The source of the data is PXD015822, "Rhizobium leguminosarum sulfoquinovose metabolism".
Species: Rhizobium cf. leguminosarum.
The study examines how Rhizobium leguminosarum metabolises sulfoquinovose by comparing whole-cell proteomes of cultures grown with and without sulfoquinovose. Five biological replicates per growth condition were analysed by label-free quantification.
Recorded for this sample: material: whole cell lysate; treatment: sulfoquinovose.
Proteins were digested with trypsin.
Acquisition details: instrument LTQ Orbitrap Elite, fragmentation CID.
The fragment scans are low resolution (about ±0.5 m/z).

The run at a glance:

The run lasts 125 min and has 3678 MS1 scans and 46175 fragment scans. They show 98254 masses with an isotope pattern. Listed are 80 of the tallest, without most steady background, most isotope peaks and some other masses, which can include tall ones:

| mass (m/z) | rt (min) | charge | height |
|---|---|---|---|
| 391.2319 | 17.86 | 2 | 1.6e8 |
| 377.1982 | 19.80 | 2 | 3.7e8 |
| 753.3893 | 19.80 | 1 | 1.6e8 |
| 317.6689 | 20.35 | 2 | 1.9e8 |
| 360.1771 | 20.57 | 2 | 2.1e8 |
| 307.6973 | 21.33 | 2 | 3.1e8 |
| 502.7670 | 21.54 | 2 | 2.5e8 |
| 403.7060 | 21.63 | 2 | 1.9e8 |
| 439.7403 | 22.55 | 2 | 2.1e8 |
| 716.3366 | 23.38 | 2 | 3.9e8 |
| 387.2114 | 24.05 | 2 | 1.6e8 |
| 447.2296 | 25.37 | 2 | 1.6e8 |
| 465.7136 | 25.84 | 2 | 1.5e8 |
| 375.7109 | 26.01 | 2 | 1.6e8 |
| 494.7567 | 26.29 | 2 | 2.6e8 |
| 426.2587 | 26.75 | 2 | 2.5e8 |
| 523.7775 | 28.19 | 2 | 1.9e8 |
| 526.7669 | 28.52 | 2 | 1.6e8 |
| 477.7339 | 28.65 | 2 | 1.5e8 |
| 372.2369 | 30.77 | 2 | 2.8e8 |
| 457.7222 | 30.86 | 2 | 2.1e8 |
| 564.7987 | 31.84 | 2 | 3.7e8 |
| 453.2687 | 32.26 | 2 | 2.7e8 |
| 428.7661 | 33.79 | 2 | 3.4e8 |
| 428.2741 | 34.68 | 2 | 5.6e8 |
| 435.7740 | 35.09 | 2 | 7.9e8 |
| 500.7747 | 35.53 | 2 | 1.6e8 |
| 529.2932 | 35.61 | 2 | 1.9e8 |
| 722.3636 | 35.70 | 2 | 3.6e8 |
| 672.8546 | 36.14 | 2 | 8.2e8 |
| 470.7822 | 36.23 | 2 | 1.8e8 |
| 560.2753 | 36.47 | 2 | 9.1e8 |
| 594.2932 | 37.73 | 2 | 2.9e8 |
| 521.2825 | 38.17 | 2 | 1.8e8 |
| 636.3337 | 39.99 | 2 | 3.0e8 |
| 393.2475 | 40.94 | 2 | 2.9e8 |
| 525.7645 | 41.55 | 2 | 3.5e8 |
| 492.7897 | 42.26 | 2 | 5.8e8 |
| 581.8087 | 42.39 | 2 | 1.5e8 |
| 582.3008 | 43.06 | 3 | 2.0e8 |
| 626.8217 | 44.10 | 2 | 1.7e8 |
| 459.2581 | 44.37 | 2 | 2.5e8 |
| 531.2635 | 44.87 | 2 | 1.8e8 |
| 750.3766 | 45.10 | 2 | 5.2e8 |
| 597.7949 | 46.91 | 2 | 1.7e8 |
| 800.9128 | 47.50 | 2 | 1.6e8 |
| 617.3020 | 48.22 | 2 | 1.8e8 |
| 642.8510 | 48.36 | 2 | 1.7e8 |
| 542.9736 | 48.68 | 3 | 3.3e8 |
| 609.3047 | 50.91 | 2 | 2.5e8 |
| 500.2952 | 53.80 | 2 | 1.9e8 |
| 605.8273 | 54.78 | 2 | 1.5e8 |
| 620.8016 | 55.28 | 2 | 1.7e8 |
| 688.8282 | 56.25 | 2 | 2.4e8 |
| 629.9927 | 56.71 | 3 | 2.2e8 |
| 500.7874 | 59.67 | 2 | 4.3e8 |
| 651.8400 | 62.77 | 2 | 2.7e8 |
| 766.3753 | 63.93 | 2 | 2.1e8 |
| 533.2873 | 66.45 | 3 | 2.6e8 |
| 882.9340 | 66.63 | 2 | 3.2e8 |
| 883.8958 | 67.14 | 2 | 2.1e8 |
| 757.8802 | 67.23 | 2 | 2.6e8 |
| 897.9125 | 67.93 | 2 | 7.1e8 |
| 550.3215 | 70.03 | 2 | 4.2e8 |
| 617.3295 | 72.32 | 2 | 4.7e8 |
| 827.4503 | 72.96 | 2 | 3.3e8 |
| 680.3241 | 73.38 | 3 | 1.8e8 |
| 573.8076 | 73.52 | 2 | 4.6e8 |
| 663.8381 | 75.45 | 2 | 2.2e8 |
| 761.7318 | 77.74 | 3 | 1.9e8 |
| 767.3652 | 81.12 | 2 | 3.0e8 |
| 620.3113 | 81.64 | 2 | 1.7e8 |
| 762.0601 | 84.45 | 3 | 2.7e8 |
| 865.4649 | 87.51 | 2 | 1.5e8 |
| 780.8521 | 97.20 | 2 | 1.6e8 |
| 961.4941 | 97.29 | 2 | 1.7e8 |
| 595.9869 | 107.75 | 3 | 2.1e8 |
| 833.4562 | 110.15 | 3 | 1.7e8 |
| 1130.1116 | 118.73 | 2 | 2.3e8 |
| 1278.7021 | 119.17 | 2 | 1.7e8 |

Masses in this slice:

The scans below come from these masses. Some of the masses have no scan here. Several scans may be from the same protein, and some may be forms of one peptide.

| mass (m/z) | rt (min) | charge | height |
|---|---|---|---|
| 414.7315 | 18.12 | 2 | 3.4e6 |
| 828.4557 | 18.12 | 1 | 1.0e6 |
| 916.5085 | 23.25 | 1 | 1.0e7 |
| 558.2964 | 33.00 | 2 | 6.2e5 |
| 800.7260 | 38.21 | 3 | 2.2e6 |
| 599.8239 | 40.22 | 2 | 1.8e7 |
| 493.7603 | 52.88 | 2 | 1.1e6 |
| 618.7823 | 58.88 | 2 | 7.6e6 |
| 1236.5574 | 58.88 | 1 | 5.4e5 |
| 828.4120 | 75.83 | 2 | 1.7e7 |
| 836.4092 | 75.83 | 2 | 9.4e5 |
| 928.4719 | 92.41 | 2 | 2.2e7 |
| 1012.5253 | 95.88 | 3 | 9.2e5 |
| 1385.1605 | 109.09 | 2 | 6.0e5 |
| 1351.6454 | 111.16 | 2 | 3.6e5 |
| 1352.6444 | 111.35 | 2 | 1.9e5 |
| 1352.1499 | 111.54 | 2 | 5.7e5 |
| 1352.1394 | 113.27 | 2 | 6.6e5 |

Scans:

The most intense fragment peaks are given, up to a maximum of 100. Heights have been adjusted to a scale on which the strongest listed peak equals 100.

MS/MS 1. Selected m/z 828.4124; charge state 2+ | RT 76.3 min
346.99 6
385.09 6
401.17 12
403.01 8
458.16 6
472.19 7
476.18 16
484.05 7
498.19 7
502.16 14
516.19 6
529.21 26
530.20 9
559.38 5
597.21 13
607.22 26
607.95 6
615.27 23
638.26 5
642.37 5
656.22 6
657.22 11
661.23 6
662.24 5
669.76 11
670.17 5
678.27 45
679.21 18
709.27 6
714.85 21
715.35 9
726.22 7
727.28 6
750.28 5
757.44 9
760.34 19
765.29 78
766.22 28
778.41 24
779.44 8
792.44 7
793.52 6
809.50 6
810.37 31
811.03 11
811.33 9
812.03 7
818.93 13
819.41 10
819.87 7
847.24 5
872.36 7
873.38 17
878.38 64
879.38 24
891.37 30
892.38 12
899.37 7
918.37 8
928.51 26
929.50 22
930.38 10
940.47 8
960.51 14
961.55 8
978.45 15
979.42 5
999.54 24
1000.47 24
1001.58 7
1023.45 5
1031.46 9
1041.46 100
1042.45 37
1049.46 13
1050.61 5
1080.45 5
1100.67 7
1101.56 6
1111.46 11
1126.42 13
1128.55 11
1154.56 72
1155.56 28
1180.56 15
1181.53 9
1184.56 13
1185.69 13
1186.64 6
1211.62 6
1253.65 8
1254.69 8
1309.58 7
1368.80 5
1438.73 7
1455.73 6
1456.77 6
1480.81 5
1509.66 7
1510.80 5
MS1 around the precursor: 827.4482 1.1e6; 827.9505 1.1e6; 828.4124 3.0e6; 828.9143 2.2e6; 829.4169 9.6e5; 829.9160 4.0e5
Top candidate: VTSDVLYLSAMEEAK
Assignment confidence: 0.99
Peak annotations: 346.99 [y3+], 385.09 [b4-H2O+], 403.01 [b4+], 458.16 [y4-H2O+], 476.18 [y4+], 502.16 [b5+], 597.21 [b6-H2O+], 607.22 [y5+], 615.27 [b6+], 661.23 [y6-NH3+], 678.27 [y6+], 679.21 [y6+ isotope], 760.34 [b7-H2O+], 765.29 [y7+], 766.22 [y7+ isotope], 778.41 [b7+], 779.44 [b7+ isotope], 819.41 [prec-H2O++], 873.38 [b8-H2O+], 878.38 [y8+], 879.38 [y8+ isotope], 891.37 [b8+], 892.38 [b8+ isotope], 960.51 [b9-H2O+], 961.55 [b9-H2O+ isotope], 978.45 [b9+], 979.42 [b9+ isotope], 1023.45 [y9-H2O+], 1031.46 [b10-H2O+], 1041.46 [y9+], 1042.45 [y9+ isotope], 1049.46 [b10+], 1050.61 [b10+ isotope], 1154.56 [y10+], 1155.56 [y10+ isotope], 1180.56 [b11+], 1181.53 [b11+ isotope], 1253.65 [y11+], 1254.69 [y11+ isotope], 1309.58 [b12+], 1455.73 [y13+], 1456.77 [y13+ isotope], 1509.66 [b14+], 1510.80 [b14+ isotope]

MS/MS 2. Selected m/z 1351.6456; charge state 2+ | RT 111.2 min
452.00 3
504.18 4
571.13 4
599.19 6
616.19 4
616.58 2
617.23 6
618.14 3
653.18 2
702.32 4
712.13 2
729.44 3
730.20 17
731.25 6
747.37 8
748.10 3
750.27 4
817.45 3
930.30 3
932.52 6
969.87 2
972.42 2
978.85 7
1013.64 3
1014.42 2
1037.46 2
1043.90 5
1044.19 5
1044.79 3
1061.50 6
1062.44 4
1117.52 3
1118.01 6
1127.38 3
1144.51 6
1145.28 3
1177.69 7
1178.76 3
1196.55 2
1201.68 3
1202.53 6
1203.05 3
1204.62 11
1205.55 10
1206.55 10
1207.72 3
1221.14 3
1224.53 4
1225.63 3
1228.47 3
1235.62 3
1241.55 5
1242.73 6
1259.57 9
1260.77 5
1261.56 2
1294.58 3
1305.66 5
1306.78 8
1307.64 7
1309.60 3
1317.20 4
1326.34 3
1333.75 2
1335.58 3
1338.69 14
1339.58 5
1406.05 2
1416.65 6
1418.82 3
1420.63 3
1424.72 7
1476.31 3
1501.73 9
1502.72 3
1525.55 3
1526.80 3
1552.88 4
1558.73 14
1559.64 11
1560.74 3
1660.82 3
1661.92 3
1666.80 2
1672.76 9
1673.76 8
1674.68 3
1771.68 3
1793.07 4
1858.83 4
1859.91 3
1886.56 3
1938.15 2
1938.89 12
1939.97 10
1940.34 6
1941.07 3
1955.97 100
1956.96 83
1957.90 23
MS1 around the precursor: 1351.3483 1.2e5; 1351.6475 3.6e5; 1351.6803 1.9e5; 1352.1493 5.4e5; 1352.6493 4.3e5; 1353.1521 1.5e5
Top candidate: NALVAFMPWNGYNYEDSILLSER
Assignment confidence: 0.99
Peak annotations: 504.18 [y4+], 729.44 [b7-H2O+], 730.20 [b7-NH3+], 731.25 [b7-NH3+ isotope], 747.37 [b7+], 817.45 [y7+], 932.52 [y8+], 1061.50 [y9+], 1062.44 [y9+ isotope], 1117.52 [y18++], 1144.51 [b10+], 1201.68 [b11+], 1202.53 [y20++], 1206.55 [y10-H2O+], 1207.72 [y10-H2O+ isotope], 1224.53 [y10+], 1225.63 [y10+ isotope], 1259.57 [y21++], 1294.58 [y22++], 1338.69 [y11+], 1339.58 [y11+ isotope], 1501.73 [y12+], 1502.72 [y12+ isotope], 1558.73 [y13+], 1559.64 [y13+ isotope], 1672.76 [y14+], 1673.76 [y14+ isotope], 1858.83 [y15+], 1859.91 [y15+ isotope], 1938.89 [y16-NH3+], 1939.97 [y16-NH3+ isotope], 1955.97 [y16+], 1956.96 [y16+ isotope]

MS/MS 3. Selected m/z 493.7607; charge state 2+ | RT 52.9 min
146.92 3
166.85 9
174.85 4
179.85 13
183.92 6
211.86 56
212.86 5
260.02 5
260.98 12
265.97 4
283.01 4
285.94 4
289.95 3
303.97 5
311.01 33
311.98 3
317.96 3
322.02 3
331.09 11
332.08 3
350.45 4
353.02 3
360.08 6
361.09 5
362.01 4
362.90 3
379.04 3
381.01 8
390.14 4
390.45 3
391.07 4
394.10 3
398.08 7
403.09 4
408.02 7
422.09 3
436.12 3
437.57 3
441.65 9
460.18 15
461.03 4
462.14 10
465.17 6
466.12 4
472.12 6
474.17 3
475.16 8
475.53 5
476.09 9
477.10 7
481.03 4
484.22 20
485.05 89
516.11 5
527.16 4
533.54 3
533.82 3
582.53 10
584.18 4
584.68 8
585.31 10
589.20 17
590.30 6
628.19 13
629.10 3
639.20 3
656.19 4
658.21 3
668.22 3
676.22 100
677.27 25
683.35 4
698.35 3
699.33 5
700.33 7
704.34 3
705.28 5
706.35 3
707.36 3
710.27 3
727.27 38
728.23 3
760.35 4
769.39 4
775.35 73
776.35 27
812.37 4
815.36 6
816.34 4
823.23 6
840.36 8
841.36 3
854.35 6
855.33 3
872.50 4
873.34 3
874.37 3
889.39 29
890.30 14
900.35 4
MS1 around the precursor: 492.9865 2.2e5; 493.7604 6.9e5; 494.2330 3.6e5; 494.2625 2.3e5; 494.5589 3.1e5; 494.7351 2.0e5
Top candidate: PNVSEEALK
Assignment confidence: 0.99
Peak annotations: 146.92 [y1+], 211.86 [b2+], 260.02 [y2+], 311.01 [b3+], 331.09 [y3+], 398.08 [b4+], 460.18 [y4+], 461.03 [y4+ isotope], 485.05 [prec-H2O++], 527.16 [b5+], 589.20 [y5+], 590.30 [y5+ isotope], 628.19 [a6+], 639.20 [b6-NH3+], 656.19 [b6+], 658.21 [y6-H2O+], 676.22 [y6+], 677.27 [y6+ isotope], 727.27 [b7+], 728.23 [b7+ isotope], 775.35 [y7+], 776.35 [y7+ isotope], 840.36 [b8+], 841.36 [b8+ isotope], 889.39 [y8+], 890.30 [y8+ isotope]

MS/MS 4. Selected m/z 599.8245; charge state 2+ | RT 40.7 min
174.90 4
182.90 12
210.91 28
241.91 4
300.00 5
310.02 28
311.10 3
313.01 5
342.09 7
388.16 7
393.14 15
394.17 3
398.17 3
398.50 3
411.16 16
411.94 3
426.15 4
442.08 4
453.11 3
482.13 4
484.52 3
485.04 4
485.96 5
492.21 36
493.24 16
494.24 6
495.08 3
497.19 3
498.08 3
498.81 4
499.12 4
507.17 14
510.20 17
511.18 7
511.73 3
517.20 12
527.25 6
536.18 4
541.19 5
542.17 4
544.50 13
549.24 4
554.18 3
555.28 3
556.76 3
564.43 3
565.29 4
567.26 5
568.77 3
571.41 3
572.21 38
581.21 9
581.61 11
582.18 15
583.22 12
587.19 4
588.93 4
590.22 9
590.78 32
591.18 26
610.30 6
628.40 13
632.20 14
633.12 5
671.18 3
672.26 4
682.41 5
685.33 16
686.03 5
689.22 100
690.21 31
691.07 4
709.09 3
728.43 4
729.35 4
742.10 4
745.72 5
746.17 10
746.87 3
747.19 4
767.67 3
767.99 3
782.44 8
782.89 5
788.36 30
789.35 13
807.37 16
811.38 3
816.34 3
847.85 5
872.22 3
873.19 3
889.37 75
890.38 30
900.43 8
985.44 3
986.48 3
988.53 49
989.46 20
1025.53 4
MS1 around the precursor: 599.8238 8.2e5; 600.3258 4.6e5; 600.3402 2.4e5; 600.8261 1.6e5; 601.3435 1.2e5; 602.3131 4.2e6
Top candidate: PLVTVGDEVNR
Assignment confidence: 0.99
Peak annotations: 210.91 [b2+], 310.02 [b3+], 388.16 [y3+], 393.14 [b4-H2O+], 411.16 [b4+], 492.21 [b5-H2O+], 493.24 [b5-H2O+ isotope], 499.12 [y4-H2O+], 510.20 [b5+], 511.18 [b5+ isotope], 517.20 [y4+], 549.24 [b6-H2O+], 567.26 [b6+], 590.78 [prec-H2O++], 632.20 [y5+], 633.12 [y5+ isotope], 671.18 [y6-H2O+], 682.41 [b7+], 689.22 [y6+], 690.21 [y6+ isotope], 788.36 [y7+], 789.35 [y7+ isotope], 811.38 [b8+], 889.37 [y8+], 890.38 [y8+ isotope], 988.53 [y9+], 989.46 [y9+ isotope]

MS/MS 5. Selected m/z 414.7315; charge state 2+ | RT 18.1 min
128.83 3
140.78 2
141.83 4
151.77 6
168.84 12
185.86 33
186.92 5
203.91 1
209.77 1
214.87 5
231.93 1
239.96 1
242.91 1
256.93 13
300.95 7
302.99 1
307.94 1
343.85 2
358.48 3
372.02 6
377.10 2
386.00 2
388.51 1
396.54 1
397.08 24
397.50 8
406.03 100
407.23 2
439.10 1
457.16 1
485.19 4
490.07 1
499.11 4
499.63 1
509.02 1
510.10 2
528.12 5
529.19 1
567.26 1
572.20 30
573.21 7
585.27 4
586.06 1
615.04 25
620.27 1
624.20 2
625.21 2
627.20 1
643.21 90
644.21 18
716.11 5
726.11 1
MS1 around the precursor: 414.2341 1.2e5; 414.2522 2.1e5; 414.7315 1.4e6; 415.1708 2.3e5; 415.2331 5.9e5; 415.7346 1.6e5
Top candidate: GQASIAGPK
Assignment confidence: 0.99
Peak annotations: 168.84 [b2-NH3+], 185.86 [b2+], 256.93 [b3+], 300.95 [y3+], 372.02 [y4+], 386.00 [y8++], 406.03 [prec-H2O++], 485.19 [y5+], 510.10 [b6-H2O+], 528.12 [b6+], 529.19 [b6+ isotope], 572.20 [y6+], 573.21 [y6+ isotope], 585.27 [b7+], 625.21 [y7-H2O+], 643.21 [y7+], 644.21 [y7+ isotope]

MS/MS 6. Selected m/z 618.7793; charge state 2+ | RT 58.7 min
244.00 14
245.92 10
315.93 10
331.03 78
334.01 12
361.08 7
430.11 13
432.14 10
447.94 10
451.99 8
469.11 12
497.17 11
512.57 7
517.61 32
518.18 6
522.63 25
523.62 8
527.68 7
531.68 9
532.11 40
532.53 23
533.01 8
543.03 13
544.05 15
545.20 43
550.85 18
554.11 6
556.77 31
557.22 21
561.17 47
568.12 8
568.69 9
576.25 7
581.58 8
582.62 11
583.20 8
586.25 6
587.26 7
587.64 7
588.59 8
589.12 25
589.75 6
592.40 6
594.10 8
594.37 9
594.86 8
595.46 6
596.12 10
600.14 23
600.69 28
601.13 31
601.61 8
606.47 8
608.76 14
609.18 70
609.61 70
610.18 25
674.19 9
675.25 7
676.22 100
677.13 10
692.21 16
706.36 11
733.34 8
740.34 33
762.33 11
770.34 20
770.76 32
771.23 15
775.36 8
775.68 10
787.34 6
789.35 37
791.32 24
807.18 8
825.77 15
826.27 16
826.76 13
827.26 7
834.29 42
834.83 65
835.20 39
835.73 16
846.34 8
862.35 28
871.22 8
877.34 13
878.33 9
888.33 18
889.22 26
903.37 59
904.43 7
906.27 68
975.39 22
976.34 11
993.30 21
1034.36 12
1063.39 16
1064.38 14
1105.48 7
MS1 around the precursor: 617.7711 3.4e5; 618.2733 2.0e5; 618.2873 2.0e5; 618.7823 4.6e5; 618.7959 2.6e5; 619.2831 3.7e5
Top candidate: DSMNLMDVSPK
Assignment confidence: 0.90
Peak annotations: 244.00 [y2+], 315.93 [b3-H2O+], 331.03 [y3+], 334.01 [b3+], 430.11 [b4-H2O+ or y4+], 447.94 [b4+], 517.61 [y9++], 545.20 [y5+], 561.17 [b5+], 609.61 [prec-H2O++], 674.19 [b6-H2O+], 676.22 [y6+], 677.13 [y6+ isotope], 692.21 [b6+], 789.35 [y7+], 807.18 [b7+], 888.33 [b8-H2O+], 889.22 [b8-NH3+], 903.37 [y8+], 904.43 [y8+ isotope], 906.27 [b8+], 975.39 [b9-H2O+], 976.34 [b9-H2O+ isotope], 993.30 [b9+], 1034.36 [y9+]

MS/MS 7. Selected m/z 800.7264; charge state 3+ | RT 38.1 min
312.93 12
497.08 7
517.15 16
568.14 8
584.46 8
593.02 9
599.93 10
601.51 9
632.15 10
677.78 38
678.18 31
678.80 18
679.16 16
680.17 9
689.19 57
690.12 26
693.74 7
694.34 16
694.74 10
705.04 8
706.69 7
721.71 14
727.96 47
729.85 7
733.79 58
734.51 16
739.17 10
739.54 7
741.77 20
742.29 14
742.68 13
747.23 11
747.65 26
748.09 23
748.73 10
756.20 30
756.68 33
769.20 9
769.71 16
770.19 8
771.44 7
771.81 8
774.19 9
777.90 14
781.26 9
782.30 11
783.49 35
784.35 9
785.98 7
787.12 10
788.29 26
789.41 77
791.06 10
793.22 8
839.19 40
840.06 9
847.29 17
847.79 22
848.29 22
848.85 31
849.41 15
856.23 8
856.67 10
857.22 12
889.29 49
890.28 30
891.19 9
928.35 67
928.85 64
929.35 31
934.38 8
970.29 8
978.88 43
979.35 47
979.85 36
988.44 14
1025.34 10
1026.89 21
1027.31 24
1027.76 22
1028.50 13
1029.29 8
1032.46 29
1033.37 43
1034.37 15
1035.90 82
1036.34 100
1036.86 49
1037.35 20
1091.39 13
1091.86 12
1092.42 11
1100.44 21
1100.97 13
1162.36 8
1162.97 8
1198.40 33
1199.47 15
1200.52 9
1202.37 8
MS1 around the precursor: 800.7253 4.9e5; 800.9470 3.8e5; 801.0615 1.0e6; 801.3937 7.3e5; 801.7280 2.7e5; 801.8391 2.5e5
Against scan 4, the neutral mass is about 1201.52 Da heavier. Recurring here: scan 4's y4+, y5+, y6+, y7+, y8+ and y9+.
Top candidate: SNQNTC[Carbamidomethyl]VNQRPLVTVGDEVNR
Assignment confidence: 0.99
Peak annotations: 517.15 [y4+], 599.93 [y11++], 632.15 [y5+], 677.78 [y12++], 689.19 [y6+], 690.12 [y6+ isotope], 705.04 [b6+], 706.69 [b12++], 733.79 [y19+++], 741.77 [y13++], 756.68 [b13++], 788.29 [y7+], 848.85 [y15++], 856.23 [b15++], 889.29 [y8+], 890.28 [y8+ isotope], 928.35 [y16++], 979.35 [y17++], 988.44 [y9+], 1036.34 [y18++], 1198.40 [y11+], 1199.47 [y11+ isotope], 1202.37 [b10+]

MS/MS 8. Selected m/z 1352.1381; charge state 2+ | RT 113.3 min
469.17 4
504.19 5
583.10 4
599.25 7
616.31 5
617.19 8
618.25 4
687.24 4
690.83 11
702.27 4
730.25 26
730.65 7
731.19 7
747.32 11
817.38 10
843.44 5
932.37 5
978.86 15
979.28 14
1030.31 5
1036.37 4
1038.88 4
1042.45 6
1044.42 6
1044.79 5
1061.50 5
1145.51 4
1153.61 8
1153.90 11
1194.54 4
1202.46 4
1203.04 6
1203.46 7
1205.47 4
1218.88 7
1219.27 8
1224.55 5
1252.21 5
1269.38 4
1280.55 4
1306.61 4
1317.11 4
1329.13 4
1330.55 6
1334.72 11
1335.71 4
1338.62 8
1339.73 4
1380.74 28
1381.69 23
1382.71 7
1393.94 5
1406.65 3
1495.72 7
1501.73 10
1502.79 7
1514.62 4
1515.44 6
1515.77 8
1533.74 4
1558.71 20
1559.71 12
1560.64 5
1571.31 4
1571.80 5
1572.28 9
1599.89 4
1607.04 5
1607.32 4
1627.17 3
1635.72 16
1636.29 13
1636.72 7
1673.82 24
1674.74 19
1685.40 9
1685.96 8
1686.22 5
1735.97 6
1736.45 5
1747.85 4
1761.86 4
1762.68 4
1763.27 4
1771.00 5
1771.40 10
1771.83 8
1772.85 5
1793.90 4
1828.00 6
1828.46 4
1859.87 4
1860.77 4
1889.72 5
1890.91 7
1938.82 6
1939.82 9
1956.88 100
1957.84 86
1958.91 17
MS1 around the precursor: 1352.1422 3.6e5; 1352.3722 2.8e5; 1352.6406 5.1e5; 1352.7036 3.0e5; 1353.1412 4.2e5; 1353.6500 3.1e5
Compared with scan 2, the neutral mass is about 0.98 Da heavier. The peaks in common include scan 2's y4+, y7+, y8+, y9+, y10+, y11+, y12+ and y13+.
Top candidate: NALVAFMPWN[Deamidated]GYNYEDSILLSER
Assignment confidence: 0.98
Peak annotations: 469.17 [b5+], 504.19 [y4+], 616.31 [b6+], 617.19 [y5+], 618.25 [y5+ isotope], 730.25 [b7-NH3+], 747.32 [b7+], 817.38 [y7+], 932.37 [y8+], 978.86 [y16++], 1061.50 [y9+], 1145.51 [b10+], 1153.90 [y19++], 1202.46 [b11+], 1203.04 [y20++], 1224.55 [y10+], 1338.62 [y11+], 1339.73 [y11+ isotope], 1501.73 [y12+], 1502.79 [y12+ isotope], 1558.71 [y13+], 1559.71 [y13+ isotope], 1673.82 [y14+], 1674.74 [y14+ isotope], 1771.83 [b15+], 1772.85 [b15+ isotope], 1859.87 [y15+], 1860.77 [y15+ isotope], 1938.82 [y16-H2O+], 1939.82 [y16-NH3+], 1956.88 [y16+], 1957.84 [y16+ isotope]

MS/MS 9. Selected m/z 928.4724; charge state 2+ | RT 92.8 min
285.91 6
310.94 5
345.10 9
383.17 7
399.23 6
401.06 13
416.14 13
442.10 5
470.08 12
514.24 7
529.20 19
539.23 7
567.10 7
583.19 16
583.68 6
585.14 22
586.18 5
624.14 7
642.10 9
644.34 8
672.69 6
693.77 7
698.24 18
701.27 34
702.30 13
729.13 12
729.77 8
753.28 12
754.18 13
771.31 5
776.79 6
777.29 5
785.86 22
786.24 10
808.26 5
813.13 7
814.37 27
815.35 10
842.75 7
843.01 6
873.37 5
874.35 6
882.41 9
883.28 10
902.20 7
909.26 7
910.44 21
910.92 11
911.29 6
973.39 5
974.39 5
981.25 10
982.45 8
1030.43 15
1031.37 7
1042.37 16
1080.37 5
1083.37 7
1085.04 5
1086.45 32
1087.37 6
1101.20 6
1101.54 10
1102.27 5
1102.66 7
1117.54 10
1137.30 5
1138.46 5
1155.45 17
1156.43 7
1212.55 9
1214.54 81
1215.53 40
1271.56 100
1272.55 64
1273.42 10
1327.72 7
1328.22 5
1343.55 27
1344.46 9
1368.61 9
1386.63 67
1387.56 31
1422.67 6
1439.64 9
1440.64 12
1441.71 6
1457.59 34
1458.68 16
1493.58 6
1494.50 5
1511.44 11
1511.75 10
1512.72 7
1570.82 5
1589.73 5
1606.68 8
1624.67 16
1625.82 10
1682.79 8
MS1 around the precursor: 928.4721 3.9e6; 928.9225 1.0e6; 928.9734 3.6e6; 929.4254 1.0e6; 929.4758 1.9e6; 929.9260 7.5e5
Top candidate: GDILADGPSTDLGDLALGR
Assignment confidence: 0.99
Peak annotations: 285.91 [b3+], 345.10 [y3+], 416.14 [y4+], 442.10 [a5+], 470.08 [b5+], 529.20 [y5+], 567.10 [b6-H2O+], 585.14 [b6+], 586.18 [b6+ isotope], 624.14 [b7-H2O+], 642.10 [b7+], 644.34 [y6+], 693.77 [y14++], 701.27 [y7+], 702.30 [y7+ isotope], 785.86 [y16++], 808.26 [b9-H2O+], 814.37 [y8+], 815.35 [y8+ isotope], 909.26 [b10-H2O+], 1030.43 [y10+], 1031.37 [y10+ isotope], 1042.37 [b11+], 1117.54 [y11+], 1155.45 [b12+], 1156.43 [b12+ isotope], 1212.55 [b13+], 1214.54 [y12+], 1215.53 [y12+ isotope], 1271.56 [y13+], 1272.55 [y13+ isotope], 1368.61 [y14-H2O+], 1386.63 [y14+], 1387.56 [y14+ isotope], 1422.67 [b15-H2O+], 1439.64 [y15-H2O+], 1440.64 [b15+], 1441.71 [b15+ isotope], 1457.59 [y15+], 1458.68 [y15+ isotope], 1493.58 [b16-H2O+], 1494.50 [b16-H2O+ isotope], 1511.75 [b16+], 1512.72 [b16+ isotope], 1570.82 [y16+], 1606.68 [b17-H2O+], 1624.67 [b17+], 1625.82 [b17+ isotope]

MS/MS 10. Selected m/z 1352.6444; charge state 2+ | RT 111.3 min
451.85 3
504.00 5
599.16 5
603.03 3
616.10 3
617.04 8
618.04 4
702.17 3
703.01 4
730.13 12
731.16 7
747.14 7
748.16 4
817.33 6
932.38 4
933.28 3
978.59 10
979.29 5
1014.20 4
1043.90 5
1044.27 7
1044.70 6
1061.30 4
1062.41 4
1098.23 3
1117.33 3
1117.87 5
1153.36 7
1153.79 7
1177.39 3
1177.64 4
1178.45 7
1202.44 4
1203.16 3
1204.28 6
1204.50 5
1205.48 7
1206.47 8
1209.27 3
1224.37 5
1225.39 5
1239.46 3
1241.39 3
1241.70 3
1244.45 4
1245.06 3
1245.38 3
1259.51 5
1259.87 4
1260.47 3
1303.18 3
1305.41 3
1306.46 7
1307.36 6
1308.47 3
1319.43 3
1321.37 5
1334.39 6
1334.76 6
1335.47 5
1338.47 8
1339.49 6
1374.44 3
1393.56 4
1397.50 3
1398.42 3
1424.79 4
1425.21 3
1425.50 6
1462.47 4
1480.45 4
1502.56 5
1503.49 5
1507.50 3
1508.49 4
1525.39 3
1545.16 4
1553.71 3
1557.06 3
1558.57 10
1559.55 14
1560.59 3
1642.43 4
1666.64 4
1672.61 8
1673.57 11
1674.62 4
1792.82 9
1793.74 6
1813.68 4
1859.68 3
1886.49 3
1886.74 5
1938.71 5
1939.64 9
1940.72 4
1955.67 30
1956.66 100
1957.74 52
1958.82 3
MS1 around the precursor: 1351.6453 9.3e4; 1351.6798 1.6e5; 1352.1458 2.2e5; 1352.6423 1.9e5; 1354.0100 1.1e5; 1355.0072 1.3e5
Top candidate: NALVAFMPWNGYN[Deamidated]YEDSILLSER picked at isotope +1
Assignment confidence: 0.65
Other possibilities: NALVAFMPWN[Deamidated]GYNYEDSILLSER picked at isotope +1 (0.25)
Peak annotations, assuming the first: 504.00 [y4+], 616.10 [b6+], 730.13 [b7-NH3+], 731.16 [b7-NH3+ isotope], 747.14 [b7+], 817.33 [y7+], 932.38 [y8+], 978.59 [y16++], 1061.30 [y9+], 1153.36 [y19++], 1206.47 [y10-H2O+], 1224.37 [y10+], 1225.39 [y10+ isotope], 1321.37 [y11-H2O+], 1462.47 [b13-NH3+], 1502.56 [y12+], 1503.49 [y12+ isotope], 1559.55 [y13+], 1560.59 [y13+ isotope], 1673.57 [y14+], 1674.62 [y14+ isotope], 1859.68 [y15+], 1886.74 [b16+], 1938.71 [y16-H2O+], 1939.64 [y16-NH3+], 1940.72 [y16-NH3+ isotope], 1955.67 [b17-H2O+], 1956.66 [y16+], 1957.74 [y16+ isotope]

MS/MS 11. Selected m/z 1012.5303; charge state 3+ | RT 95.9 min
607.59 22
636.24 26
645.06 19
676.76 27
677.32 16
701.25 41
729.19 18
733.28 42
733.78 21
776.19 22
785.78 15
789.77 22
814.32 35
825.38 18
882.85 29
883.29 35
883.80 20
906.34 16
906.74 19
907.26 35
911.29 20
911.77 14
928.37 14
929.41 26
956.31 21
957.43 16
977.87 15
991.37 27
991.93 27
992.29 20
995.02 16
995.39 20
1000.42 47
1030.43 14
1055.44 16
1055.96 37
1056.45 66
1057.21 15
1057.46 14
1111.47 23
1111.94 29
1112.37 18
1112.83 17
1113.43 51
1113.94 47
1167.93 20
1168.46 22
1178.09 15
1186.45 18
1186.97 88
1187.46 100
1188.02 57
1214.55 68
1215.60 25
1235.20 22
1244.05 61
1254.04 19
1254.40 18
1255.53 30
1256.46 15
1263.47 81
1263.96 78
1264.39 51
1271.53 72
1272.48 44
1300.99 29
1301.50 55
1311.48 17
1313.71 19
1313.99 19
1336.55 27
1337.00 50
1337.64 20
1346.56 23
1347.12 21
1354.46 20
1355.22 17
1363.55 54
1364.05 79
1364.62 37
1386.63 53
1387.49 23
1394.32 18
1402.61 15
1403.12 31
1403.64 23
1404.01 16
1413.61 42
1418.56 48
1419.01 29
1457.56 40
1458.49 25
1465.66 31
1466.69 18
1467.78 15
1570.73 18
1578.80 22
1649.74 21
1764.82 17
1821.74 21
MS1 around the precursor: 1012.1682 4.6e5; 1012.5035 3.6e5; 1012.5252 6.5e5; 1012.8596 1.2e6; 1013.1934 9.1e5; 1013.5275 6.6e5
Compared with scan 9, this peptide measures about 1179.64 Da heavier. Recurring here: that scan's y8+, y10+, y12+, y13+, y14+, y15+, y16+ and y16++. Moved by the same mass: that scan's b3+ to 1465.66 (b14+ here), b5+ to 1649.74 (b16+ here), b6+ to 1764.82 (b17+ here), b7+ to 1821.74 (b18+ here).
Top candidate: PLVTVGDEVNRGDILADGPSTDLGDLALGR
Assignment confidence: 0.90
Peak annotations: 636.24 [y13++], 676.76 [b13++], 701.25 [y7+], 729.19 [y15++], 733.28 [b14++], 785.78 [y16++], 789.77 [b15++], 814.32 [y8+], 825.38 [b16++], 883.29 [b17++], 911.29 [b18++ or y9-H2O+], 928.37 [y19++], 929.41 [y9+], 1030.43 [y10+], 1111.94 [b22++], 1113.43 [y22++], 1167.93 [b23++], 1214.55 [y12+], 1215.60 [y12+ isotope], 1235.20 [y24++], 1254.04 [b25++], 1263.47 [y25++], 1271.53 [y13+], 1272.48 [y13+ isotope], 1346.56 [b27++], 1364.05 [y27++], 1386.63 [y14+], 1387.49 [y14+ isotope], 1403.12 [b28++], 1413.61 [y28++], 1457.56 [y15+], 1458.49 [y15+ isotope], 1465.66 [b14+], 1466.69 [b14+ isotope], 1570.73 [y16+], 1578.80 [b15+], 1649.74 [b16+], 1764.82 [b17+], 1821.74 [b18+]

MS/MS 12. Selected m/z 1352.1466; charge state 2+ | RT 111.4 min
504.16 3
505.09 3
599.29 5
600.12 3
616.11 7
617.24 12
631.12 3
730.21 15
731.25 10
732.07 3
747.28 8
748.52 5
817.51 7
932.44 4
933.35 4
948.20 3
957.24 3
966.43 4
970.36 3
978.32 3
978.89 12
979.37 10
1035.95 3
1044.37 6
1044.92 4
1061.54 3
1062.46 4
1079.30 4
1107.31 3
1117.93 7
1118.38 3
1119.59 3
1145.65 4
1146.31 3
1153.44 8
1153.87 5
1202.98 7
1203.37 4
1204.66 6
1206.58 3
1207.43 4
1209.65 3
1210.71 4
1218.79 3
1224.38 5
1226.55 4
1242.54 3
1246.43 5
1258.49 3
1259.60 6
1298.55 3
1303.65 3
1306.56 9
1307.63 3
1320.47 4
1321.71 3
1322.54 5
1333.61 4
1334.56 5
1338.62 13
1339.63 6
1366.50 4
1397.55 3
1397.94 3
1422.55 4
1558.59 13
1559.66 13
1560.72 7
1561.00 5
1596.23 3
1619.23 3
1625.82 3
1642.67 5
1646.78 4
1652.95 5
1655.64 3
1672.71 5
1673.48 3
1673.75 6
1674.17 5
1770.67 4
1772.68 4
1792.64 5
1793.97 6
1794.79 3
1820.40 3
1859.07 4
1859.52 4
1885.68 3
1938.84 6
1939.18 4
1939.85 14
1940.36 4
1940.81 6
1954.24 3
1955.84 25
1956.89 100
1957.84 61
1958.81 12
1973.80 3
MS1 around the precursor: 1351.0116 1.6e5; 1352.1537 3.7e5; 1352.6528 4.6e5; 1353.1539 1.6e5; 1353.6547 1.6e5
The same precursor as scan 8, but 2 min earlier. Shared peaks include that scan's y8+, y9+, y11+, y13+, y14+, y16+, y16++ and y19++.
Top candidate: NALVAFMPWN[Deamidated]GYNYEDSILLSER
Assignment confidence: 0.90
Peak annotations: 504.16 [y4+], 617.24 [y5+], 730.21 [b7-NH3+ or y6+], 747.28 [b7+], 817.51 [y7+], 932.44 [y8+], 978.89 [y16++], 1061.54 [y9+], 1145.65 [b10+], 1153.44 [y19++], 1206.58 [y10-H2O+], 1207.43 [y10-NH3+], 1338.62 [y11+], 1339.63 [y11+ isotope], 1558.59 [y13+], 1559.66 [y13+ isotope], 1642.67 [b14+], 1655.64 [y14-H2O+], 1673.75 [y14+], 1938.84 [y16-H2O+], 1939.85 [y16-NH3+], 1955.84 [b17-H2O+], 1956.89 [y16+], 1957.84 [y16+ isotope], 1973.80 [b17+]

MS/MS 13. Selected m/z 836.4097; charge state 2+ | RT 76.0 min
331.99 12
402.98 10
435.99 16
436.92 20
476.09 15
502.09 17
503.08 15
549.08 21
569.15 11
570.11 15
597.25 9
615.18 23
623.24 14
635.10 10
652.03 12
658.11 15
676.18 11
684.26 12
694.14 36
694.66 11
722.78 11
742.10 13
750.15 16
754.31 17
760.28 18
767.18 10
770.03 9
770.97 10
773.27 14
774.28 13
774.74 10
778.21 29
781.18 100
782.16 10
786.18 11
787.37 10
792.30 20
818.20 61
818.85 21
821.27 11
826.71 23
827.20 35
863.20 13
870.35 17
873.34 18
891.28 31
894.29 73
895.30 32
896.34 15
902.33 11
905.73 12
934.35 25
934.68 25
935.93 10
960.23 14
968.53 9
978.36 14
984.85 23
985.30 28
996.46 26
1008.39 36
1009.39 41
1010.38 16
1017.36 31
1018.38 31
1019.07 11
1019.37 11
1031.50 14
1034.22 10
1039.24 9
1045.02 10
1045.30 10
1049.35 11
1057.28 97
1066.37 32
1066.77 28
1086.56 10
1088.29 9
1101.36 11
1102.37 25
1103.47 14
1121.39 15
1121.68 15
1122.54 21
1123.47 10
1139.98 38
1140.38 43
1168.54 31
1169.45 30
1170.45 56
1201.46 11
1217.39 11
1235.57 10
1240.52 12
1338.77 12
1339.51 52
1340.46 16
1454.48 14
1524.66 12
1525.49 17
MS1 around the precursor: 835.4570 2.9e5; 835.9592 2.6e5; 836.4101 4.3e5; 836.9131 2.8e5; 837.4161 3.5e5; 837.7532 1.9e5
Relative to scan 1, this peptide measures about 15.99 Da heavier. The peaks in common include that scan's b4+, b5+, b6+, b7+, b8+, b9+, b10+ and y4+. Moved by the same mass: scan 1's b14+ to 1525.49, y5+ to 623.24, y6+ to 694.14, y7+ to 781.18, y8+ to 894.29.
Top candidate: VTSDVLYLSAM[Oxidation]EEAK
Assignment confidence: 0.99
Peak annotations: 402.98 [b4+], 476.09 [y4+], 502.09 [b5+], 597.25 [b6-H2O+], 615.18 [b6+], 623.24 [y5+], 676.18 [y6-H2O+], 694.14 [y6+], 760.28 [b7-H2O+], 778.21 [b7+], 781.18 [y7+], 782.16 [y7+ isotope], 827.20 [prec-H2O++], 873.34 [b8-H2O+], 891.28 [b8+], 894.29 [y8+], 895.30 [y8+ isotope], 978.36 [b9+], 1049.35 [b10+], 1057.28 [y9+], 1170.45 [y10+], 1454.48 [b13+], 1525.49 [b14+]

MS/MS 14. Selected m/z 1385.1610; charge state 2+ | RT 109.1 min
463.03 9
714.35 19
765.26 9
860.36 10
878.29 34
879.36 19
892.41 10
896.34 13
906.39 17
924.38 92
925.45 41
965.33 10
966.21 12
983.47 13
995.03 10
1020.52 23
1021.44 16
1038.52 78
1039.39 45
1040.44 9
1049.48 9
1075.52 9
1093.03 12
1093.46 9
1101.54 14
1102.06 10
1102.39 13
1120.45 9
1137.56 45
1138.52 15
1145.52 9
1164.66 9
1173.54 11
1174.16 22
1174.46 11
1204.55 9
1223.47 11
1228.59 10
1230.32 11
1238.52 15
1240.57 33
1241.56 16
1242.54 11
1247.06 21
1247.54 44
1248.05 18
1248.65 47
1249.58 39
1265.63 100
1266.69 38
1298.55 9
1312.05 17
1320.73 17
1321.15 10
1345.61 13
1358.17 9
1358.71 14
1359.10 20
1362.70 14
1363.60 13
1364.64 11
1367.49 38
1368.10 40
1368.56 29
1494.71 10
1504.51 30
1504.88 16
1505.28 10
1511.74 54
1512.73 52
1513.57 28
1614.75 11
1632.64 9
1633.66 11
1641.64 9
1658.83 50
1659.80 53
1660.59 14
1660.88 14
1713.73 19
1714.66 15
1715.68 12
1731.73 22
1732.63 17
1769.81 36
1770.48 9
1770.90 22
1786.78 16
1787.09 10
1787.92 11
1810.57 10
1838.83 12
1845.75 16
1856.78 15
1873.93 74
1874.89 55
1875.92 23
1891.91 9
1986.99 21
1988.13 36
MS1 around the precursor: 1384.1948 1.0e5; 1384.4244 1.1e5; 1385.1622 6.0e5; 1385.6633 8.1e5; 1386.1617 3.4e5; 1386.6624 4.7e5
Top candidate: EFFGSSQLSQFMDQVNPLSEITHK
Assignment confidence: 0.99
Peak annotations: 714.35 [y6+], 765.26 [b7-H2O+], 878.29 [b8-H2O+], 896.34 [b8+], 924.38 [y8+], 925.45 [y8+ isotope], 965.33 [b9-H2O+], 983.47 [b9+], 1020.52 [y9-H2O+], 1021.44 [y9-H2O+ isotope], 1038.52 [y9+], 1039.39 [y9+ isotope], 1093.46 [b10-H2O+], 1101.54 [y19++], 1137.56 [y10+], 1138.52 [y10+ isotope], 1173.54 [y21++], 1240.57 [b11-H2O+], 1247.06 [y22++], 1248.65 [y11-NH3+], 1249.58 [y11-NH3+ isotope], 1265.63 [y11+], 1266.69 [y11+ isotope], 1320.73 [y23++], 1362.70 [y12-H2O+], 1494.71 [y13-NH3+], 1504.51 [b13+], 1511.74 [y13+], 1512.73 [y13+ isotope], 1614.75 [b14-H2O+], 1632.64 [b14+], 1658.83 [y14+], 1659.80 [y14+ isotope], 1713.73 [b15-H2O+], 1731.73 [b15+], 1732.63 [b15+ isotope], 1769.81 [y15-NH3+], 1786.78 [y15+], 1845.75 [b16+], 1873.93 [y16+], 1874.89 [y16+ isotope], 1986.99 [y17+]

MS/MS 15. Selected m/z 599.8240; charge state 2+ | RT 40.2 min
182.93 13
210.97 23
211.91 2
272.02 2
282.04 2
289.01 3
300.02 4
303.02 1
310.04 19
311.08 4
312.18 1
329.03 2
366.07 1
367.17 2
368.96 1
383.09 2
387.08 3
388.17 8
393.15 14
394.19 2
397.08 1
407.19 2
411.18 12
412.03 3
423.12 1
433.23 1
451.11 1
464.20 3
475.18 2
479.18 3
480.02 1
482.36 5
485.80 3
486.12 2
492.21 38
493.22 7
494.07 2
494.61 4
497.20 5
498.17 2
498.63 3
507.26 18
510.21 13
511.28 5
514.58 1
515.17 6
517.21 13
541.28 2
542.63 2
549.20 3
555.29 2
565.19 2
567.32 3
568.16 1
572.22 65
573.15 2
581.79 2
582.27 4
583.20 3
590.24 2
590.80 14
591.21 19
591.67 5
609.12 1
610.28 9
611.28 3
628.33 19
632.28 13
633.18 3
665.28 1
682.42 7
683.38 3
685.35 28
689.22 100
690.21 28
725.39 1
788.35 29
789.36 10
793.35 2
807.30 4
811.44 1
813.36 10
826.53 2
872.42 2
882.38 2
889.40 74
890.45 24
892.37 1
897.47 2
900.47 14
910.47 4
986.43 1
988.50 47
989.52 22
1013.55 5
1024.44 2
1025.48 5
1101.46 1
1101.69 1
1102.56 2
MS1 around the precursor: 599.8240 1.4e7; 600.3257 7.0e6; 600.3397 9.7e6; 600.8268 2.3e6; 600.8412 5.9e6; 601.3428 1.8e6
Same precursor as scan 4. The peaks in common include that scan's b7+, y3+, y4+, y5+, y6+, y7+, y8+ and y9+.
Top candidate: PLVTVGDEVNR
Assignment confidence: 0.99
Peak annotations: 210.97 [b2+], 289.01 [y2+], 310.04 [b3+], 388.17 [y3+], 393.15 [b4-H2O+], 411.18 [b4+], 412.03 [b4+ isotope], 492.21 [b5-H2O+], 493.22 [b5-H2O+ isotope], 510.21 [b5+], 511.28 [b5+ isotope], 517.21 [y4+], 549.20 [b6-H2O+], 567.32 [b6+], 568.16 [b6+ isotope], 590.80 [prec-H2O++], 632.28 [y5+], 633.18 [y5+ isotope], 682.42 [b7+], 683.38 [b7+ isotope], 689.22 [y6+], 690.21 [y6+ isotope], 788.35 [y7+], 789.36 [y7+ isotope], 872.42 [y8-NH3+], 889.40 [y8+], 890.45 [y8+ isotope], 910.47 [b9+], 988.50 [y9+], 989.52 [y9+ isotope], 1024.44 [b10+]

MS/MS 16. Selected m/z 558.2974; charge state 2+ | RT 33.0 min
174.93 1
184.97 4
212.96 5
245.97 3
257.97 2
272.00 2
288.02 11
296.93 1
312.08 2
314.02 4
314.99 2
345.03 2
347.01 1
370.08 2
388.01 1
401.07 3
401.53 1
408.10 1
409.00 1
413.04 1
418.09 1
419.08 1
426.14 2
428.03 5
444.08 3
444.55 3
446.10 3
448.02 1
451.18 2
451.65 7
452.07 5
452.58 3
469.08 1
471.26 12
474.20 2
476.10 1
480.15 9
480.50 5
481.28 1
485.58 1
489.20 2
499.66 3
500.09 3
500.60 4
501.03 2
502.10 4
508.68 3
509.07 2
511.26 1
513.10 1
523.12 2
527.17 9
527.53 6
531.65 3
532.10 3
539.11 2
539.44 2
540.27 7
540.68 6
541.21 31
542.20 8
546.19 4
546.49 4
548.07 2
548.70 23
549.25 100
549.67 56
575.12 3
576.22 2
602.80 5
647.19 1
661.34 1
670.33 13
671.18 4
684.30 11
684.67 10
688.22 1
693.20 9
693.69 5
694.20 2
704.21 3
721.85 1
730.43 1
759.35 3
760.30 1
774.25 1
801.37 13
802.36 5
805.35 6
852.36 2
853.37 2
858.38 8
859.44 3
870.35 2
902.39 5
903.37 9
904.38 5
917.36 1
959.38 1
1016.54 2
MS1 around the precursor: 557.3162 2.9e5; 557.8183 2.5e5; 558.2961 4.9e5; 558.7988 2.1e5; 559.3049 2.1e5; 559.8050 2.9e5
Top candidate: VGTGMEPVVAR
Assignment confidence: 0.99
Peak annotations: 245.97 [y2+], 428.03 [b5-H2O+], 446.10 [b5+], 471.26 [y9-H2O++], 480.15 [y9++], 541.21 [y5+], 542.20 [y5+ isotope], 549.25 [prec-H2O++], 575.12 [b6+], 670.33 [y6+], 671.18 [y6+ isotope], 801.37 [y7+], 802.36 [y7+ isotope], 858.38 [y8+], 859.44 [y8+ isotope]

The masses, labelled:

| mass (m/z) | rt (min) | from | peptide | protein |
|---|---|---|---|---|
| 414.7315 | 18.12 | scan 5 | GQASIAGPK | rpoB |
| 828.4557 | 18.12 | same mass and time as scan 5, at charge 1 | GQASIAGPK | rpoB |
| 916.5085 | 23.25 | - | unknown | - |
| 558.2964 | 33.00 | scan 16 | VGTGMEPVVAR | rpoB |
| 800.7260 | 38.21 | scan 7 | SNQNTC[Carbamidomethyl]VNQRPLVTVGDEVNR | rpoB |
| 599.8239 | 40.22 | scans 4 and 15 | PLVTVGDEVNR | rpoB |
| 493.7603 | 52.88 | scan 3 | PNVSEEALK | rpoB |
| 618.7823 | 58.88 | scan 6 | DSMNLMDVSPK | rpoB |
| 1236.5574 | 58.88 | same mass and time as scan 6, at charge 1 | DSMNLMDVSPK | rpoB |
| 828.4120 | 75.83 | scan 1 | VTSDVLYLSAMEEAK | rpoB |
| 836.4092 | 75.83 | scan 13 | VTSDVLYLSAM[Oxidation]EEAK | rpoB |
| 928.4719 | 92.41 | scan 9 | GDILADGPSTDLGDLALGR | rpoB |
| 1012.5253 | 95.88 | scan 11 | PLVTVGDEVNRGDILADGPSTDLGDLALGR | rpoB |
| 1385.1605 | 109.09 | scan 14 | EFFGSSQLSQFMDQVNPLSEITHK | rpoB |
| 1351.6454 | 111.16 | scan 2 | NALVAFMPWNGYNYEDSILLSER | rpoB |
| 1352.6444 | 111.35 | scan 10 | NALVAFMPWNGYN[Deamidated]YEDSILLSER picked at isotope +1 (uncertain) | rpoB |
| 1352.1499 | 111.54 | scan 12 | NALVAFMPWN[Deamidated]GYNYEDSILLSER | rpoB |
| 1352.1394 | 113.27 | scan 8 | NALVAFMPWN[Deamidated]GYNYEDSILLSER | rpoB |

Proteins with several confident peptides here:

- Scans 1, 2, 3, 4, 5, 6, 7, 8, 9, 10, 11, 12, 13, 14, 15 and 16: 11 peptides of DNA-directed RNA polymerase subunit beta (rpoB, B5ZYS7, Rhizobium leguminosarum). These scans cover residues 514-537, 609-623, 658-668, 710-720, 768-830, 864-872 and 990-998 of its 1379 residues.